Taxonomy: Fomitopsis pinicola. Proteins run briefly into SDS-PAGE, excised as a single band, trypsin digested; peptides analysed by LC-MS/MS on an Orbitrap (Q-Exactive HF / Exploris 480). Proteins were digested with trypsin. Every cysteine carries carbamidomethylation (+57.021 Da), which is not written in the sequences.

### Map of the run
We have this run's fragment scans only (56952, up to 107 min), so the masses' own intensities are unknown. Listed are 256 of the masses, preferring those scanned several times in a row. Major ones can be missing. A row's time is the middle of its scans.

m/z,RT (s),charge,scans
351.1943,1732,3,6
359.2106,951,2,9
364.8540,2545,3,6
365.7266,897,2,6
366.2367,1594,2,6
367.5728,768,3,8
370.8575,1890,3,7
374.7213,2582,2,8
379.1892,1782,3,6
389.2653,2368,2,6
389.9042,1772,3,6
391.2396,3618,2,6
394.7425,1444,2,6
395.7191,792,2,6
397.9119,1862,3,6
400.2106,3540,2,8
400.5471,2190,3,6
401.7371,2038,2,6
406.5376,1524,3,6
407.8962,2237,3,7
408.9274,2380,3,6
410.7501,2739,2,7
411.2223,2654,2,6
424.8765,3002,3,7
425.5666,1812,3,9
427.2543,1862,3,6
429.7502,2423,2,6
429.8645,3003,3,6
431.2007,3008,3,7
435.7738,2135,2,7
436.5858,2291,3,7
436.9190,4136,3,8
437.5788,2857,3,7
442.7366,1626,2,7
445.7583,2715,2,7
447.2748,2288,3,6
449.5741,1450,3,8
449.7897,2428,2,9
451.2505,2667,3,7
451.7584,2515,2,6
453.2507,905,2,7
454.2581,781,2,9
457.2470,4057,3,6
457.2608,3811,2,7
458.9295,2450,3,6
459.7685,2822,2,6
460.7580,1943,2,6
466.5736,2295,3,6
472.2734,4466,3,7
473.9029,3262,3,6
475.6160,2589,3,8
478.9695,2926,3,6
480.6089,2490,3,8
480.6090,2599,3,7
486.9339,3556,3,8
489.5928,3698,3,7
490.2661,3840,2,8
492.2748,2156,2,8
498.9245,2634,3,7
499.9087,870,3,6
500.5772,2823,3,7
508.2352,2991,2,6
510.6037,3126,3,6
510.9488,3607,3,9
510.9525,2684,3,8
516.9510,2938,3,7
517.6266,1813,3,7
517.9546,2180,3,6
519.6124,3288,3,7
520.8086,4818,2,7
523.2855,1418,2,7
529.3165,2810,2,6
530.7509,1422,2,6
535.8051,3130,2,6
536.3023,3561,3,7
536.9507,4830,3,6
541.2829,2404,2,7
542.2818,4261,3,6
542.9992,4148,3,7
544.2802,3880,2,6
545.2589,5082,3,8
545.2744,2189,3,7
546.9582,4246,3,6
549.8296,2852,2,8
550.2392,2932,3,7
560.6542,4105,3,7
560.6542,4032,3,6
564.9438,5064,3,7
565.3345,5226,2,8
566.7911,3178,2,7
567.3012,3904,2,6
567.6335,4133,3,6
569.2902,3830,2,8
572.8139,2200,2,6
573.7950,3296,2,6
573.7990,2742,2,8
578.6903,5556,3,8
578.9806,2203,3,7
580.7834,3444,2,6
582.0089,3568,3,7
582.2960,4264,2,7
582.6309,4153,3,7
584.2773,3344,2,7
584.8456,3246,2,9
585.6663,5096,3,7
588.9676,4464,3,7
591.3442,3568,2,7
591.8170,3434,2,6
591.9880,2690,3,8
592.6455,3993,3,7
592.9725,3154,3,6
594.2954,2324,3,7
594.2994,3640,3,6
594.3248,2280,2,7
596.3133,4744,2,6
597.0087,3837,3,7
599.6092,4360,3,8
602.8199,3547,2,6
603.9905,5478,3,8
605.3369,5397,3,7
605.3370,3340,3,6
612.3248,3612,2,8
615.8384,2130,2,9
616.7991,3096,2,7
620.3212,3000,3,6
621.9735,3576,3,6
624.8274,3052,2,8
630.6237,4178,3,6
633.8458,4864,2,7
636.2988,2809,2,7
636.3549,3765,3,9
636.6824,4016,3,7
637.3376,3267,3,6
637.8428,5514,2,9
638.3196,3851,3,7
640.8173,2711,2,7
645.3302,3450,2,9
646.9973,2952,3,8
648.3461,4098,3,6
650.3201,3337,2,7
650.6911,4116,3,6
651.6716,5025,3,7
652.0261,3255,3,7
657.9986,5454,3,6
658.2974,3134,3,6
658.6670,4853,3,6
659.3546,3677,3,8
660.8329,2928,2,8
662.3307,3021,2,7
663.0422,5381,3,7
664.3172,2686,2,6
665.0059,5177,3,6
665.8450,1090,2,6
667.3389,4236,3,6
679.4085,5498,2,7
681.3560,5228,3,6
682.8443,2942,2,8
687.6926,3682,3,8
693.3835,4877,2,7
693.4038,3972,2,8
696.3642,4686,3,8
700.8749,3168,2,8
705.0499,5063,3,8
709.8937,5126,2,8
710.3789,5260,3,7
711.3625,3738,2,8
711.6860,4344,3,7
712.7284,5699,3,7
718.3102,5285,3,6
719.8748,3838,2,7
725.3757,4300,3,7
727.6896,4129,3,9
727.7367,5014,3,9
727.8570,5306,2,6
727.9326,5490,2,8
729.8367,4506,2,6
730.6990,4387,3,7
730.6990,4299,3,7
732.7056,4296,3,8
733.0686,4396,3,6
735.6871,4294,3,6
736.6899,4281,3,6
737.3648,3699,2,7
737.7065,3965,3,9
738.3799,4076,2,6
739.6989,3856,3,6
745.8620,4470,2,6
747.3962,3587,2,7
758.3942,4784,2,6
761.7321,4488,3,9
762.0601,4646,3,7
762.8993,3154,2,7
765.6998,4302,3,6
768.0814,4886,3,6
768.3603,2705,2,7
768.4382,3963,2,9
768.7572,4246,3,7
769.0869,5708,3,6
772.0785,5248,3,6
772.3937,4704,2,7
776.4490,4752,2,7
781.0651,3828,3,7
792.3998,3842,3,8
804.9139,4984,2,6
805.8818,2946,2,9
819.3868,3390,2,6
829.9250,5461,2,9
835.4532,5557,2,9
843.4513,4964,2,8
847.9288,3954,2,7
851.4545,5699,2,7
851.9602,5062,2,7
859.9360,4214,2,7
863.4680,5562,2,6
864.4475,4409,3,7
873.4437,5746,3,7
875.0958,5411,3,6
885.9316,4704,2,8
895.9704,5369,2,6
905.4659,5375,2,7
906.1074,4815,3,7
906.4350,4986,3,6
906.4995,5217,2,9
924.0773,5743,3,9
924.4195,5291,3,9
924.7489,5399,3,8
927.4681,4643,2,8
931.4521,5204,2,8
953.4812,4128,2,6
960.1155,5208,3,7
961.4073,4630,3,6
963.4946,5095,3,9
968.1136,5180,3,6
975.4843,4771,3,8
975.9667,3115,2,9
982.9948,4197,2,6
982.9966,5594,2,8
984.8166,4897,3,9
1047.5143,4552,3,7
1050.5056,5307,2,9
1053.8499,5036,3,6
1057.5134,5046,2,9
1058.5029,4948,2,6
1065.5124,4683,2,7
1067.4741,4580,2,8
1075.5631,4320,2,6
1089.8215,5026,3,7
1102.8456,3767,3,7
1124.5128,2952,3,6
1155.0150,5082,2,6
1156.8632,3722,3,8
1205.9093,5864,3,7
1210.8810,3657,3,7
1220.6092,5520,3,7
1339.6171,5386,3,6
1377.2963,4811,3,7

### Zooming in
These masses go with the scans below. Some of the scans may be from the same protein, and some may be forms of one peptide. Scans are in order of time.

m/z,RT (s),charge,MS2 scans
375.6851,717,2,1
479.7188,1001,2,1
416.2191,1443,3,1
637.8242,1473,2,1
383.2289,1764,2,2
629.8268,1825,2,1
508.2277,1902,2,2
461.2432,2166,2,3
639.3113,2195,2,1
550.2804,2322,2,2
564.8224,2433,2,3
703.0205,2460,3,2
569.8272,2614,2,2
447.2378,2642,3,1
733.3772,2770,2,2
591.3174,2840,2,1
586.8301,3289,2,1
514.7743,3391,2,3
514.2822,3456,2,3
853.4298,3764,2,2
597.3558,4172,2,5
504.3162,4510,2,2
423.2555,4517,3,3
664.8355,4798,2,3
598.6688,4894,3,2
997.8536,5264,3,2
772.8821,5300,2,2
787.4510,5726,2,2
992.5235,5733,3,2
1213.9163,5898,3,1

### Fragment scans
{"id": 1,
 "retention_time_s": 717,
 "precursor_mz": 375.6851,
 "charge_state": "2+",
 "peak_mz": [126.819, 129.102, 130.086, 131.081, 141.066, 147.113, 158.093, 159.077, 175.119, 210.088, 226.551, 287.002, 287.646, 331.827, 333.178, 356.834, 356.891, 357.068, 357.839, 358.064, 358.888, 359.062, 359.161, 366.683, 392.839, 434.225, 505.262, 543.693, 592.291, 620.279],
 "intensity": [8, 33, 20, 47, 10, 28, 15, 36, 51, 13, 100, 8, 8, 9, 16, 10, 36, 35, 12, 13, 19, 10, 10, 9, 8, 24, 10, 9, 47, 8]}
Peptide: GTSATGEK - very high, 99%
Peaks accounted for:
mz,ion
129.102,y1-H2O
130.086,y1-NH3
131.081,a2
141.066,b2-H2O
147.113,y1
159.077,b2
287.646,y6-H2O^2+
333.178,y3
366.683,p-H2O^2+
434.225,y4
505.262,y5
592.291,y6

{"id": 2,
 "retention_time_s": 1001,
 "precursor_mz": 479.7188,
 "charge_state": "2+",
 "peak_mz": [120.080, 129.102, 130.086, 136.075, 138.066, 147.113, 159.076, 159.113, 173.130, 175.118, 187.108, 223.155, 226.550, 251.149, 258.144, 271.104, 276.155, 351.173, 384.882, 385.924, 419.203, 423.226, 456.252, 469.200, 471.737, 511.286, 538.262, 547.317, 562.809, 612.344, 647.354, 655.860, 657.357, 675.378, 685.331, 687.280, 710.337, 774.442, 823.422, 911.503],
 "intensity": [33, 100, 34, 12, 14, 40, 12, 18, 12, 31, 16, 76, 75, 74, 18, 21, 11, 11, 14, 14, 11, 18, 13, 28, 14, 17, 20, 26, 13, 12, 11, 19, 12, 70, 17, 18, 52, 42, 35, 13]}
Peptide: ASLAM(+15.99)PTHD - high, 90%
Peaks accounted for:
mz,ion
159.076,b2
271.104,y2
469.200,y4
687.280,y6

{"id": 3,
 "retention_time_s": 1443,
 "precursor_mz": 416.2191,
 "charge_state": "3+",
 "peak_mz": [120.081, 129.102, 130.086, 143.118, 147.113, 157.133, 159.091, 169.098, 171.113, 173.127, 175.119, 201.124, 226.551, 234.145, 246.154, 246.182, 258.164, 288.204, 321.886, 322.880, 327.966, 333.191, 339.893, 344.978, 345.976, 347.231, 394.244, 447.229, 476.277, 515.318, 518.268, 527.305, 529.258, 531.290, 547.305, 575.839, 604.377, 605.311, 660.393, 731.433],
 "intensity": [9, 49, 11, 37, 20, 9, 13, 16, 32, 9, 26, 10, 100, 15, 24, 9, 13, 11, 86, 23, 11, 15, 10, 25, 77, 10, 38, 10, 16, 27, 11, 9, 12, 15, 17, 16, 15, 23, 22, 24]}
Peptide: AKAEELSANWK - high, 90%
Peaks accounted for:
mz,ion
129.102,y1-H2O
130.086,y1-NH3
147.113,y1
159.091,immonium W
333.191,y2
447.229,y3
518.268,y4
529.258,b5
605.311,y5

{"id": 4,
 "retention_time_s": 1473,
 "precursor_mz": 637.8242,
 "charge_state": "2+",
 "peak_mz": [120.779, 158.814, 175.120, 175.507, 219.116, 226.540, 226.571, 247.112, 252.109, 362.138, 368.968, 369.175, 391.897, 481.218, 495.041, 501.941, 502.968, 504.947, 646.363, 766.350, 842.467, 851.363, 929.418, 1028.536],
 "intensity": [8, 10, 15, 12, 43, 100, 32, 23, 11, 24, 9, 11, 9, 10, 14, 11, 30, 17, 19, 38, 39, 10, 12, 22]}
Peptide: M(+15.99)VDAPVSGGVAGAK - high, 90%
Peaks accounted for:
mz,ion
219.116,a2
247.112,b2
362.138,b3
369.175,b4-CH4SO
646.363,y8
842.467,y10
1028.536,y12

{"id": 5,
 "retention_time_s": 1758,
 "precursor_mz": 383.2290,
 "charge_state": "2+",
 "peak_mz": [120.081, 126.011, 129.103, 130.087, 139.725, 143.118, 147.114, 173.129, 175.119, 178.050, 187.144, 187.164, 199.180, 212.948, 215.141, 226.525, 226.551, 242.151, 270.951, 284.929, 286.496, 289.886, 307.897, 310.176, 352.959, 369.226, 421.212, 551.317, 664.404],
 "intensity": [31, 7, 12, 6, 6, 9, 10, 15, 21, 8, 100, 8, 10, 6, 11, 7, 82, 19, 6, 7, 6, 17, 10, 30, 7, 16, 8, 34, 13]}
Peptide: TLFGVTK - very low, 35%
Peaks accounted for:
mz,ion
120.081,immonium F
129.103,y1-H2O
130.087,y1-NH3
147.114,y1
187.144,a2
215.141,b2
551.317,y5
664.404,y6

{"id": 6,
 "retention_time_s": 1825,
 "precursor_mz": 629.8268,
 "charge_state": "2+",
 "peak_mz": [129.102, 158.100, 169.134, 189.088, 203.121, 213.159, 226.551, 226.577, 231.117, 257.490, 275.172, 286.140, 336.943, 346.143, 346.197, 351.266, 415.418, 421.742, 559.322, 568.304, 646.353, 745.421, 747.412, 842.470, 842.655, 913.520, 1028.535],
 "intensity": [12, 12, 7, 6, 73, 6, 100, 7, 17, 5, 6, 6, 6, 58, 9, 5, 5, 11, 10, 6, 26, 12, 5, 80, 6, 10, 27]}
Compared with scan 4, the neutral mass is about 15.99 Da lighter. Shared peaks include that scan's y8, y10 and y12. Shifted by that mass: that scan's b2 to 231.117, b3 to 346.143.
Peptide: MVDAPVSGGVAGAK - very high, 99%
Peaks accounted for:
mz,ion
129.102,y1-H2O
203.121,a2
231.117,b2
275.172,y3
286.140,internal VDA
346.143,b3
421.742,y10^2+
559.322,y7
646.353,y8
745.421,y9
842.470,y10
913.520,y11
1028.535,y12

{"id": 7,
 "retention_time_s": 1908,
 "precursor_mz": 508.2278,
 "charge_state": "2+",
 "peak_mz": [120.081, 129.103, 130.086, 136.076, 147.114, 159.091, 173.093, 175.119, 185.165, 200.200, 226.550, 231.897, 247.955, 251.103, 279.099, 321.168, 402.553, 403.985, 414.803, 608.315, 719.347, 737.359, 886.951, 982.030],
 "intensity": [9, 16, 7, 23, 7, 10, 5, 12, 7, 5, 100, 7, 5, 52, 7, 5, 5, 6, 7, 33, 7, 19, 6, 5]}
Peptide: DYEGGFATR - high, 90%
Peaks accounted for:
mz,ion
120.081,immonium F
136.076,immonium Y
173.093,internal AT
175.119,y1
251.103,a2
279.099,b2
608.315,y6
719.347,y7-H2O
737.359,y7

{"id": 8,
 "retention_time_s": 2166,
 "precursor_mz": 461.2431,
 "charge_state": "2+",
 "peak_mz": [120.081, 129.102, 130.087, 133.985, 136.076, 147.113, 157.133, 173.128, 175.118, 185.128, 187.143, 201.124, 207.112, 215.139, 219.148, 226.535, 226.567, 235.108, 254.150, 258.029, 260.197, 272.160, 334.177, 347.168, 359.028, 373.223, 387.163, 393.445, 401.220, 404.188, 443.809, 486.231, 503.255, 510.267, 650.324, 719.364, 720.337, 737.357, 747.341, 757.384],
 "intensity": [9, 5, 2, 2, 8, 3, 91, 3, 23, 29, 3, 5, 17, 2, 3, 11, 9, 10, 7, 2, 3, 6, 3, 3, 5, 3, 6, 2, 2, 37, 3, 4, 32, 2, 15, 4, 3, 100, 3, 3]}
Peptide: AISFVGGDR - very high, 99%
Peaks accounted for:
mz,ion
120.081,immonium F
157.133,a2
173.128,internal IS-CO
175.118,y1
185.128,b2
201.124,internal IS
207.112,internal SF-CO
235.108,internal SF
254.150,b3-H2O
272.160,b3
334.177,internal SFV
347.168,y3
387.163,y4-NH3
401.220,b4-H2O
404.188,y4
486.231,y5-NH3
503.255,y5
650.324,y6
737.357,y7

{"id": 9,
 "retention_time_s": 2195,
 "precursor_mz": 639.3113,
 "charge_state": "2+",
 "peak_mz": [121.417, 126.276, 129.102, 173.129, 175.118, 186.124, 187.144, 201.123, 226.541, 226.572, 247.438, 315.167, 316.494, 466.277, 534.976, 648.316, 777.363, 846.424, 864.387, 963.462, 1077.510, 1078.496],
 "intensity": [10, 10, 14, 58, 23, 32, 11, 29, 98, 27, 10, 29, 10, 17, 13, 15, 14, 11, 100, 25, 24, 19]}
Peptide: SLNVSECEIAR - very high, 99%
Peaks accounted for:
mz,ion
173.129,a2
175.118,y1
201.123,b2
315.167,b3
648.316,y5
777.363,y6
864.387,y7
963.462,y8
1077.510,y9

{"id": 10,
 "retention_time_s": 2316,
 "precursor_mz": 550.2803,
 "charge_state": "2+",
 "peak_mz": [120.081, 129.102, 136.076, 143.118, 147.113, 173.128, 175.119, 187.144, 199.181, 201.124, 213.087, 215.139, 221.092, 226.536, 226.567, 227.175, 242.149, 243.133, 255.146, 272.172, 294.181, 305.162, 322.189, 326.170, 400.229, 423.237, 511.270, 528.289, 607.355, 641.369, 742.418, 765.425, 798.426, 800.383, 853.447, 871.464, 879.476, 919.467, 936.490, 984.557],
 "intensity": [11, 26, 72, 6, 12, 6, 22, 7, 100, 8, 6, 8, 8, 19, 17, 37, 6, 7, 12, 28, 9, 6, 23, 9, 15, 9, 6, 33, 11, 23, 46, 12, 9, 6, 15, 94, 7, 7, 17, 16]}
Peptide: YGNGTAIFTR - very high, 98%
Peaks accounted for:
mz,ion
120.081,immonium F
136.076,immonium Y
175.119,y1
221.092,b2
423.237,y3
607.355,y5
765.425,y7
879.476,y8
919.467,y9-NH3
936.490,y9
Probable co-eluting peptide: LLETLQQPR [z=2] - b2 227.175, y2 272.172, y3 400.229, y4 528.289, y5 641.369, y6 742.418, y7 871.464

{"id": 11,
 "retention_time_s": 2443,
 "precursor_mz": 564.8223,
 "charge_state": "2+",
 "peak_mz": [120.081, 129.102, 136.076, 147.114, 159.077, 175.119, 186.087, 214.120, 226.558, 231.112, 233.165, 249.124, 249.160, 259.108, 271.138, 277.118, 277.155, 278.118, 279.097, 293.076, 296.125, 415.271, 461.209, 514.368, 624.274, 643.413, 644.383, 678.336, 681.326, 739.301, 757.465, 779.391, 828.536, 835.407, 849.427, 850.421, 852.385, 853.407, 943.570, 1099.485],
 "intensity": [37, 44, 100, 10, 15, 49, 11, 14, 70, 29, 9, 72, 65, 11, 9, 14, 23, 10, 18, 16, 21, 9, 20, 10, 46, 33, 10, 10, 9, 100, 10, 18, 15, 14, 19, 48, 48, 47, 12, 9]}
Peptide: GQSVLATPSIR - high, 90%
Peaks accounted for:
mz,ion
175.119,y1
186.087,b2
644.383,y6
757.465,y7
943.570,y9

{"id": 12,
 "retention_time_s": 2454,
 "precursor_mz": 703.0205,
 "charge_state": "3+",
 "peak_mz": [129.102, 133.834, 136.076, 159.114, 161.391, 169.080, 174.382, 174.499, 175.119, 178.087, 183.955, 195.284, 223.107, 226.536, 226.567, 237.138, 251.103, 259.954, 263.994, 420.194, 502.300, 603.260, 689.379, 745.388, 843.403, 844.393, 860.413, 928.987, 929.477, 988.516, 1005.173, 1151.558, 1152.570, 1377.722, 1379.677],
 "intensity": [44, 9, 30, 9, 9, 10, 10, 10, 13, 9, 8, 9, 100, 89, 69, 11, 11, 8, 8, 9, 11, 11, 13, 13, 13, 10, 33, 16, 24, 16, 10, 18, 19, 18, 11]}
Peptide: SYGADHVILYKDENVVER - very high, 99%
Peaks accounted for:
mz,ion
136.076,immonium Y
175.119,y1
223.107,a2
251.103,b2
502.300,y4
689.379,y11^2+
745.388,y6
843.403,b8
860.413,y7
928.987,y16^2+
988.516,y8

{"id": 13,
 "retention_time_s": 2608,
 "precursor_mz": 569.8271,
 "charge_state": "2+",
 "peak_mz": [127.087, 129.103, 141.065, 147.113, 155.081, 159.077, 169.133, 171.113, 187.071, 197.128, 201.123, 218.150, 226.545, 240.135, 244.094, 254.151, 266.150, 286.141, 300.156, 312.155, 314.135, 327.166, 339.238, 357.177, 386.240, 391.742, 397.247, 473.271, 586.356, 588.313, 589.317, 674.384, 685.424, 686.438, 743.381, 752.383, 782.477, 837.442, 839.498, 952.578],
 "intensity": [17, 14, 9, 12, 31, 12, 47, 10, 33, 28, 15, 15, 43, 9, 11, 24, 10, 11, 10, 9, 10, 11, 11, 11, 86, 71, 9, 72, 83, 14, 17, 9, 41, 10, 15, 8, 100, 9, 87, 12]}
Peptide: ADLGPVISPAAK - very high, 99%
Peaks accounted for:
mz,ion
127.087,internal GP-CO
129.103,y1-H2O
147.113,y1
155.081,internal GP
159.077,a2
169.133,internal PV-CO
171.113,internal LG
187.071,b2
197.128,internal PV
201.123,y2-NH3
218.150,y2
240.135,internal PAA
254.151,internal GPV
286.141,internal DLG
300.156,b3
327.166,internal SPAA
357.177,b4
386.240,y4
391.742,y8^2+
397.247,internal PVIS
473.271,y5
586.356,y6
685.424,y7
782.477,y8
839.498,y9
952.578,y10

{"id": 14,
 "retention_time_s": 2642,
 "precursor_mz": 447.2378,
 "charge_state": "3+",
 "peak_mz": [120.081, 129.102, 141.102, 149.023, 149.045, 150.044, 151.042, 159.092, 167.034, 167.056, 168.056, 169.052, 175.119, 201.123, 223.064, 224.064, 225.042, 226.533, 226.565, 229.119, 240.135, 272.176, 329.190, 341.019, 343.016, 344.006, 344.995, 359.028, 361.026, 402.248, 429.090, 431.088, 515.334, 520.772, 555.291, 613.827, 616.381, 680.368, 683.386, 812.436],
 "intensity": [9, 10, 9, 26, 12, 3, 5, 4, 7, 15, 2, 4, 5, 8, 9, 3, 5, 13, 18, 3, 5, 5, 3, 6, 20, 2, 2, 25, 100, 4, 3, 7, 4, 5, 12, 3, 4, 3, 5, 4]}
Peptide: LWDIEKPEGPR - high, 90%
Peaks accounted for:
mz,ion
159.092,immonium W
175.119,y1
272.176,y2
329.190,y3
520.772,y9^2+
555.291,y5
683.386,y6
812.436,y7

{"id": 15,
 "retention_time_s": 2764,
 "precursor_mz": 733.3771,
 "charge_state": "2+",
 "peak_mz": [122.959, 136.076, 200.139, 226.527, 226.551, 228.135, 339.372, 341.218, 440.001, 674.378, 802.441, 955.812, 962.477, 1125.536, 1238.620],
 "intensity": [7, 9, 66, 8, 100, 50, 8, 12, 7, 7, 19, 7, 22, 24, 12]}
Peptide: NIIYCGASGAGLAAK - high, 90%
Peaks accounted for:
mz,ion
136.076,immonium Y
200.139,a2
228.135,b2
341.218,b3
674.378,y8
802.441,y10
962.477,y11
1125.536,y12
1238.620,y13

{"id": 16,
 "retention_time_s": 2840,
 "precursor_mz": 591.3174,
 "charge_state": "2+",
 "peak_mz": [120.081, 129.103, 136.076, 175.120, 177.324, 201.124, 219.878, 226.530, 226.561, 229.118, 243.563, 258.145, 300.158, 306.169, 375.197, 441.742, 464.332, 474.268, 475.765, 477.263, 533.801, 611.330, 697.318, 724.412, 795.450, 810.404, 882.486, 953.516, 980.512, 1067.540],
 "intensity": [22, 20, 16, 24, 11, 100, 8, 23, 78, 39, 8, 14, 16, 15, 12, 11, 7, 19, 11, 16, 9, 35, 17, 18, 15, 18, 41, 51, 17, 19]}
Peptide: DIASALHVAER - very high, 99%
Peaks accounted for:
mz,ion
175.120,y1
201.124,a2
229.118,b2
300.158,b3
306.169,y5^2+
375.197,y3
441.742,y8^2+
474.268,y4
477.263,y9^2+
533.801,y10^2+
611.330,y5
724.412,y6
795.450,y7
882.486,y8
953.516,y9
Probable co-eluting peptide: ISGLIYEETR [z=2] - b3 258.145, y5 697.318, y6 810.404, y8 980.512, y9 1067.540

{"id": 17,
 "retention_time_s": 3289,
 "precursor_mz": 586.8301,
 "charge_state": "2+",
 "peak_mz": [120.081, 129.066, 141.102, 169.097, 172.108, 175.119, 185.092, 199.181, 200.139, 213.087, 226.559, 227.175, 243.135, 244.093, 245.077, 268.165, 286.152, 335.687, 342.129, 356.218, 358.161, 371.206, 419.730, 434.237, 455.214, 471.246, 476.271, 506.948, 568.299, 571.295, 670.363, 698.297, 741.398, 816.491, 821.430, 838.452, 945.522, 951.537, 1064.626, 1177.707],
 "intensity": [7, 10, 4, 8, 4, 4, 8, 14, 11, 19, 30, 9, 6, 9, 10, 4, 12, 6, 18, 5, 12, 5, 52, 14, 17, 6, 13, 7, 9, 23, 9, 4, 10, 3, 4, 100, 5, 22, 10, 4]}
Peptide: NLELQVESIK - high, 90%
Peaks accounted for:
mz,ion
200.139,a2
476.271,y4
816.491,y7
945.522,y8

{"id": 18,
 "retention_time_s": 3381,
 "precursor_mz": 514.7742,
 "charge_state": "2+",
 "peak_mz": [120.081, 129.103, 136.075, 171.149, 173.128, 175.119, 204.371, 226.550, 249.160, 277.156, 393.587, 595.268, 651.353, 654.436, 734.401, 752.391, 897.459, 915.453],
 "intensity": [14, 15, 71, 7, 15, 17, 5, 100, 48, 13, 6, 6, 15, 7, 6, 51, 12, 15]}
Peptide: LYTSELFR - very high, 99%
Peaks accounted for:
mz,ion
120.081,immonium F
136.075,immonium Y
175.119,y1
249.160,a2
277.156,b2
651.353,y5
752.391,y6
897.459,y7-H2O
915.453,y7

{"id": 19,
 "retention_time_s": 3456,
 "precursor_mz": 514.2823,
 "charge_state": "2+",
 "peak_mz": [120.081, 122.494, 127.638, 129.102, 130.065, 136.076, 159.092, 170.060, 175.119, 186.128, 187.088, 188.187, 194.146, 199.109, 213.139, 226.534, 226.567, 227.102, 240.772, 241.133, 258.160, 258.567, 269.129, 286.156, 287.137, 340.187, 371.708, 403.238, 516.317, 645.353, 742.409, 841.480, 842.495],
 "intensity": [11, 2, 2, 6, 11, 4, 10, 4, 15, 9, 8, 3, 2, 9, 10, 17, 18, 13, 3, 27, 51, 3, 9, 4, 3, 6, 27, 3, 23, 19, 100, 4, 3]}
Peptide: WVPELVER - very high, 99%
Peaks accounted for:
mz,ion
159.092,immonium W
175.119,y1
199.109,internal PE-CO
227.102,internal PE
258.160,a2
286.156,b2
287.137,y2-NH3
340.187,internal PEL
371.708,y6^2+
403.238,y3
516.317,y4
645.353,y5
742.409,y6
841.480,y7

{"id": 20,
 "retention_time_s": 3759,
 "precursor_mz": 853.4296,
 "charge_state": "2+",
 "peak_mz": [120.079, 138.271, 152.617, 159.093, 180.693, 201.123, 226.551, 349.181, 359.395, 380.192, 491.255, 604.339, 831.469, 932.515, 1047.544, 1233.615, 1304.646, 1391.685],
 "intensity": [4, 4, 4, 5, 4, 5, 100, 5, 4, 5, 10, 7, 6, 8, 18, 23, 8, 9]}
Peptide: VTNSAWDTNLIAASSR - very high, 99%
Peaks accounted for:
mz,ion
159.093,immonium W
201.123,b2
349.181,y3
491.255,y5
604.339,y6
831.469,y8
932.515,y9
1047.544,y10
1233.615,y11
1304.646,y12
1391.685,y13

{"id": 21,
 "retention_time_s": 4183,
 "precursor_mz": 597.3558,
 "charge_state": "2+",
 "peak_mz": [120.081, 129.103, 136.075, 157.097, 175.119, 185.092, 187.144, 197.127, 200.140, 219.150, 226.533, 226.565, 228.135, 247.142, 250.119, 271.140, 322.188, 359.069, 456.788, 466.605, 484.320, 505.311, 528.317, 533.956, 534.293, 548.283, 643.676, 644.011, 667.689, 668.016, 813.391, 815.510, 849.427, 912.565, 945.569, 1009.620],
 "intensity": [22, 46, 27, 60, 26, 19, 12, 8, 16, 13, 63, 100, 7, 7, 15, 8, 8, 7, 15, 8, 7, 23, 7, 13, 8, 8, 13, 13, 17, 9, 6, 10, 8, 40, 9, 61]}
Peptide: none found

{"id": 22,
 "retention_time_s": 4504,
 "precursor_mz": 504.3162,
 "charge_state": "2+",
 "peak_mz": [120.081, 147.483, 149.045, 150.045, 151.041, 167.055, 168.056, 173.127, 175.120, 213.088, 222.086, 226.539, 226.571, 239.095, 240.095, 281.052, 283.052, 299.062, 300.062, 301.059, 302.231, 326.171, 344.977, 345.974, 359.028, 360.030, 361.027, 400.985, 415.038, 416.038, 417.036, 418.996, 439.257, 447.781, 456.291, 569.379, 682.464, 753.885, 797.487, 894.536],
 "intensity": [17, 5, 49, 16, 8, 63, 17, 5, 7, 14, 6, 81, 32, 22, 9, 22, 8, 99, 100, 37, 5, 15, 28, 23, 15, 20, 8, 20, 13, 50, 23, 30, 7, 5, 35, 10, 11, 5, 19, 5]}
Peptide: LPDLIPLAR - high, 90%
Peaks accounted for:
mz,ion
175.120,y1
326.171,b3
439.257,b4
447.781,y8^2+
456.291,y4
569.379,y5
682.464,y6
797.487,y7
894.536,y8

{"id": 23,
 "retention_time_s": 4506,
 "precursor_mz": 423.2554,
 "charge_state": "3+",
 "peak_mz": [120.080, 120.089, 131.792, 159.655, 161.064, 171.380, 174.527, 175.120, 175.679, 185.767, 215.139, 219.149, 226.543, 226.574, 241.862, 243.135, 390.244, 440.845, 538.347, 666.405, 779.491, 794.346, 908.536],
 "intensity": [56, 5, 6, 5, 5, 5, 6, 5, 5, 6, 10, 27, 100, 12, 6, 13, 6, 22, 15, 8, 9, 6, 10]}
Peptide: FVLELQHLLR - very high, 99%
Peaks accounted for:
mz,ion
120.080,immonium F
175.120,y1
219.149,a2
390.244,y6^2+
538.347,y4
666.405,y5
779.491,y6
908.536,y7

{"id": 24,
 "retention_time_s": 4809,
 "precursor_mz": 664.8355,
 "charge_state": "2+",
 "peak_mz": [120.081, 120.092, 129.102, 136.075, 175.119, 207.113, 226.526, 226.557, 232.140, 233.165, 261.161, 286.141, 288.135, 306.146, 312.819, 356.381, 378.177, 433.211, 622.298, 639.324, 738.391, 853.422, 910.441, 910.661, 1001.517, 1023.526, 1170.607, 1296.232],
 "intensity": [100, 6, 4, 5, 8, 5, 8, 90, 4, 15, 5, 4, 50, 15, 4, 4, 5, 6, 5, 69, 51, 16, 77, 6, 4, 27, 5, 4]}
Peptide: ASFLGDVPFYGR - very high, 99%
Peaks accounted for:
mz,ion
120.081,immonium F
136.075,immonium Y
175.119,y1
232.140,y2
233.165,internal FL-CO
261.161,internal FL
286.141,internal LGD
288.135,b3-H2O
306.146,b3
378.177,y3-NH3
433.211,internal FLGD
622.298,y5-NH3
639.324,y5
738.391,y6
853.422,y7
910.441,y8
1023.526,y9
1170.607,y10

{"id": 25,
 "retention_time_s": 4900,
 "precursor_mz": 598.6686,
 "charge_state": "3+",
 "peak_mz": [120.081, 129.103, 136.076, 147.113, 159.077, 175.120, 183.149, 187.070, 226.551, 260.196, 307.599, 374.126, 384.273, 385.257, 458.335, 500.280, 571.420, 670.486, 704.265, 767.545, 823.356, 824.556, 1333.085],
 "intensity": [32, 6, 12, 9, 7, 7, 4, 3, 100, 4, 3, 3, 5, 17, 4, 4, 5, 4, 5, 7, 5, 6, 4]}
Peptide: CYKEEIFGPVLVVLK - very high, 99%
Peaks accounted for:
mz,ion
120.081,immonium F
129.103,y1-H2O
136.076,immonium Y
147.113,y1
260.196,y2
384.273,y7^2+
458.335,y4
571.420,y5
670.486,y6
767.545,y7
823.356,b6
824.556,y8

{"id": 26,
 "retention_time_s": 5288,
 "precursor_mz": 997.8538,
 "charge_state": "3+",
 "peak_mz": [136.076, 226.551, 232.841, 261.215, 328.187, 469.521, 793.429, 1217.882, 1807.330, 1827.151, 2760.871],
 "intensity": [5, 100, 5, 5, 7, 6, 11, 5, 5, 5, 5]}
Peptide: VDIANSPEEALLASQTVVTM(+15.99)LPSTPHVR - low, 60%
Peaks accounted for:
mz,ion
328.187,b3
793.429,y7

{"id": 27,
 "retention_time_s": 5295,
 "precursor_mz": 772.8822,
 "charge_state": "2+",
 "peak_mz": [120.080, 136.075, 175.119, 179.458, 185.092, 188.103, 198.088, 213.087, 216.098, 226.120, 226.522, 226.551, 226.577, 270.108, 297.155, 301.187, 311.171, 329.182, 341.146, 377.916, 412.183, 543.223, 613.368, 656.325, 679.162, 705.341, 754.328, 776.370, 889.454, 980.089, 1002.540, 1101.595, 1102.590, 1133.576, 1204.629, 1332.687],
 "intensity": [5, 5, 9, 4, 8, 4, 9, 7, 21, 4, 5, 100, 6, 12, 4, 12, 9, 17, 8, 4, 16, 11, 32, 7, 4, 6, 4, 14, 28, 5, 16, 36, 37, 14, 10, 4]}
Peptide: DPGAAMIIAELCQR - very high, 99%
Peaks accounted for:
mz,ion
175.119,y1
185.092,a2
213.087,b2
226.120,internal PGA
270.108,b3
297.155,internal PGAA
341.146,b4
412.183,b5
543.223,b6
705.341,y5
776.370,y6
889.454,y7
1002.540,y8
1133.576,y9
1204.629,y10
1332.687,y12

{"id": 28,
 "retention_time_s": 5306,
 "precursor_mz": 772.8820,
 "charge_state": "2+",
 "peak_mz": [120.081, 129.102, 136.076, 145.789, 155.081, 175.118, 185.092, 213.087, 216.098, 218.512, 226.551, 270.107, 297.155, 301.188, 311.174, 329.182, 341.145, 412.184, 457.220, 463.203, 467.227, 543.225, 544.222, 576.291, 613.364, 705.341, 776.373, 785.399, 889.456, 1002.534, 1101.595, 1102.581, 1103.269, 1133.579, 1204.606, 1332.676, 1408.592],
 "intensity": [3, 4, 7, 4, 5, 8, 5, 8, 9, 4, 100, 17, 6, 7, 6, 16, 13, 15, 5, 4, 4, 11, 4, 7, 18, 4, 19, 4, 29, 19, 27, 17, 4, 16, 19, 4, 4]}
The same precursor as scan 27 and at about the same time. The peaks in common include scan 27's y1, y5, y6, y7, y8, y9, y10 and y12.
Peptide: DPGAAMIIAELCQR - very high, 99%
Peaks accounted for:
mz,ion
155.081,internal PG
175.118,y1
185.092,a2
213.087,b2
270.107,b3
297.155,internal PGAA
341.145,b4
412.184,b5
463.203,y3
543.225,b6
576.291,y4
705.341,y5
776.373,y6
889.456,y7
1002.534,y8
1133.579,y9
1204.606,y10
1332.676,y12

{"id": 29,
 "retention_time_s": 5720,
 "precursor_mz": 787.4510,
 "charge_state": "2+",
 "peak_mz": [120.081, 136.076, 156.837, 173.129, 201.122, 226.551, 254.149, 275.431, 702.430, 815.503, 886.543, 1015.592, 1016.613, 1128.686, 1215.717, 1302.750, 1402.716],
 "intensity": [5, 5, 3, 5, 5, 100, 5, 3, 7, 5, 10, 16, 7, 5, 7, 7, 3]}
Peptide: LSASSIEAIAFIVPR - very high, 99%
Peaks accounted for:
mz,ion
120.081,immonium F
173.129,a2
201.122,b2
254.149,b3-H2O
702.430,y6
815.503,y7
886.543,y8
1015.592,y9
1128.686,y10
1215.717,y11
1302.750,b13

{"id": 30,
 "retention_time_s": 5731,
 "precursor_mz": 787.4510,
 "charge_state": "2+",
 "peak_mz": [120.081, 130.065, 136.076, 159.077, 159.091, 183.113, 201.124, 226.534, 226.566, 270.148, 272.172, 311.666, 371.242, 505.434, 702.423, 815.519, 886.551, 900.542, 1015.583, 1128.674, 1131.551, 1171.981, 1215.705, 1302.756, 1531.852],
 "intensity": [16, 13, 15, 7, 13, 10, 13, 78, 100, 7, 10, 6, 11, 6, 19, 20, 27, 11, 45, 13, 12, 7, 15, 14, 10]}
Same precursor as scan 29 and at about the same time. Recurring here: scan 29's b2, y6, y7, y8, y9, y10 and y11.
Peptide: LSASSIEAIAFIVPR - very high, 99%
Peaks accounted for:
mz,ion
120.081,immonium F
159.077,internal SA
183.113,b2-H2O
201.124,b2
272.172,y2
371.242,y3
702.423,y6
815.519,y7
886.551,y8
1015.583,y9
1128.674,y10
1215.705,y11
1302.756,y12

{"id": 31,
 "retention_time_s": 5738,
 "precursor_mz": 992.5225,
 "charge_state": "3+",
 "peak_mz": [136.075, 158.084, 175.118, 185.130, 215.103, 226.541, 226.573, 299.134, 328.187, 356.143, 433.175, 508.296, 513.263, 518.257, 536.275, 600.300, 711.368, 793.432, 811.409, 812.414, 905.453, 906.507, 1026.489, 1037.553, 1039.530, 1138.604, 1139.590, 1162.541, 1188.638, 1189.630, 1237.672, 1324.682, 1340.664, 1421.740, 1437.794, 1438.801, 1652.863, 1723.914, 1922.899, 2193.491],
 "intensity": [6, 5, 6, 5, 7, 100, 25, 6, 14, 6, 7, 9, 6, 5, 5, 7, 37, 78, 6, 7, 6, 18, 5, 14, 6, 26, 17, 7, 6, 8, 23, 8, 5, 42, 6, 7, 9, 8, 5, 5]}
Peptide: VDIANSPEEALLASQTVVTMLPSTPHVR - very high, 99%
Peaks accounted for:
mz,ion
175.118,y1
185.130,internal IA
215.103,b2
299.134,internal NSP
328.187,b3
356.143,internal PEE
508.296,y4
513.263,b5
600.300,b6
793.432,y7
906.507,y8
1026.489,b10
1037.553,y9
1138.604,y10
1188.638,y22^2+
1237.672,y11
1324.682,y25^2+
1437.794,y13
1438.801,y13 isotope
1652.863,y15
1723.914,y16

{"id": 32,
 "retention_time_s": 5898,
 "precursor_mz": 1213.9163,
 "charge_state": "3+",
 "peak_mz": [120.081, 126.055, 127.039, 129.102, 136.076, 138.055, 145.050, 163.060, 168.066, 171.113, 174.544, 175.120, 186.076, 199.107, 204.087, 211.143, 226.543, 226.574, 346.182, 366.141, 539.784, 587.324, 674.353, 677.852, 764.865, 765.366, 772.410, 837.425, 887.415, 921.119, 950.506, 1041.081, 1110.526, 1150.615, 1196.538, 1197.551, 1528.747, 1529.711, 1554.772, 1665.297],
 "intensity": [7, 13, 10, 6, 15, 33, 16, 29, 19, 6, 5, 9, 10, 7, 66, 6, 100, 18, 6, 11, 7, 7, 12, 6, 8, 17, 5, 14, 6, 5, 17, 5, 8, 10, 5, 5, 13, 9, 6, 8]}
Peptide: TPLPLGNAANDIYAEVIEDDPDTAEKDFSTVYR - low, 60%
Peaks accounted for:
mz,ion
120.081,immonium F
136.076,immonium Y
171.113,a2
175.120,y1
199.107,b2
764.865,y13^2+
772.410,y6
887.415,y7
1528.747,y13

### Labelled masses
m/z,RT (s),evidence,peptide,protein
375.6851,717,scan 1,GTSATGEK,methylmalonate-semialdehyde dehydrogenase (CoA acylating) (S8EI46)
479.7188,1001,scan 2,ASLAM(+15.99)PTHD,methylmalonate-semialdehyde dehydrogenase (CoA acylating) (S8EI46)
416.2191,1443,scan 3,AKAEELSANWK,methylmalonate-semialdehyde dehydrogenase (CoA acylating) (S8EI46)
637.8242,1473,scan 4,M(+15.99)VDAPVSGGVAGAK,3-hydroxyisobutyrate dehydrogenase (S8E4X5)
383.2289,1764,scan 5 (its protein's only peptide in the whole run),TLFGVTK (only a guess),"F-box domain-containing protein (A0A165QS34), if the peptide is right (rests on one peptide)"
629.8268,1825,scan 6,MVDAPVSGGVAGAK,3-hydroxyisobutyrate dehydrogenase (S8E4X5)
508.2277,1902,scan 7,DYEGGFATR,3-hydroxyisobutyrate dehydrogenase (S8E4X5)
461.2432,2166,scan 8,AISFVGGDR,methylmalonate-semialdehyde dehydrogenase (CoA acylating) (S8EI46)
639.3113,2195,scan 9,SLNVSECEIAR,Coronin (S8DUH9)
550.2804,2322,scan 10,YGNGTAIFTR,methylmalonate-semialdehyde dehydrogenase (CoA acylating) (S8EI46)
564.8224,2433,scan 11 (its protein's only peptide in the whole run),GQSVLATPSIR,Dihydrolipoamide acetyltransferase component of pyruvate dehydrogenase complex (S8DP46) (rests on one peptide)
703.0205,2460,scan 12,SYGADHVILYKDENVVER,Probable quinone oxidoreductase (S8DXX7)
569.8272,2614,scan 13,ADLGPVISPAAK,methylmalonate-semialdehyde dehydrogenase (CoA acylating) (S8EI46)
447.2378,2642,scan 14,LWDIEKPEGPR,Coronin (S8DUH9)
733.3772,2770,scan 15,NIIYCGASGAGLAAK,3-hydroxyisobutyrate dehydrogenase (S8E4X5)
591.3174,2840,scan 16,DIASALHVAER,EXPERA domain-containing protein (S8EI89)
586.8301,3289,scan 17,NLELQVESIK,Coronin (S8DUH9)
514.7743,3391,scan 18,LYTSELFR,Probable quinone oxidoreductase (S8DXX7)
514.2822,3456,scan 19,WVPELVER,methylmalonate-semialdehyde dehydrogenase (CoA acylating) (S8EI46)
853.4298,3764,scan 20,VTNSAWDTNLIAASSR,Coronin (S8DUH9)
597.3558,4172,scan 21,unknown,-
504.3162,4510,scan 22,LPDLIPLAR,Coronin (S8DUH9)
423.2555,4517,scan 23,FVLELQHLLR,methylmalonate-semialdehyde dehydrogenase (CoA acylating) (S8EI46)
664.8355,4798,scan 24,ASFLGDVPFYGR,methylmalonate-semialdehyde dehydrogenase (CoA acylating) (S8EI46)
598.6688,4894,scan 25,CYKEEIFGPVLVVLK,methylmalonate-semialdehyde dehydrogenase (CoA acylating) (S8EI46)
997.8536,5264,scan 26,VDIANSPEEALLASQTVVTM(+15.99)LPSTPHVR (uncertain),"3-hydroxyisobutyrate dehydrogenase (S8E4X5), if the peptide is right"
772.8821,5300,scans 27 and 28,DPGAAMIIAELCQR,methylmalonate-semialdehyde dehydrogenase (CoA acylating) (S8EI46)
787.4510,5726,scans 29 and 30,LSASSIEAIAFIVPR,Coronin (S8DUH9)
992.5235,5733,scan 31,VDIANSPEEALLASQTVVTMLPSTPHVR,3-hydroxyisobutyrate dehydrogenase (S8E4X5)
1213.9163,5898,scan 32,TPLPLGNAANDIYAEVIEDDPDTAEKDFSTVYR (uncertain),"3-hydroxyisobutyrate dehydrogenase (S8E4X5), if the peptide is right"

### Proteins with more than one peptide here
- Scans 1, 2, 3, 8, 10, 13, 19, 23, 24, 25, 27 and 28: 11 peptides of methylmalonate-semialdehyde dehydrogenase (CoA acylating) (FOMPIDRAFT_1141209, S8EI46, Fomitopsis schrenkii). These scans cover residues 38-56, 121-130, 230-243, 272-280, 348-355, 369-380, 428-442, 458-467, 504-515 and 541-549 of its 549 residues.
- Scans 4, 6, 7, 15 and 31: 4 peptides of 3-hydroxyisobutyrate dehydrogenase (FOMPIDRAFT_1163438, S8E4X5, Fomitopsis schrenkii). These scans cover residues 82-109, 160-173, 201-215 and 280-288 of its 348 residues. Scans 26 and 32 may belong here too.
- Scans 9, 14, 17, 20, 22, 29 and 30: 6 peptides of Coronin (FOMPIDRAFT_1026006, S8DUH9, Fomitopsis schrenkii). These scans cover residues 29-44, 78-86, 174-184, 338-348, 352-366 and 505-514 of its 526 residues.
- Scans 12 and 18: 2 peptides of Probable quinone oxidoreductase (FOMPIDRAFT_120340, S8DXX7, Fomitopsis schrenkii). These scans cover residues 199-216 and 293-300 of its 346 residues.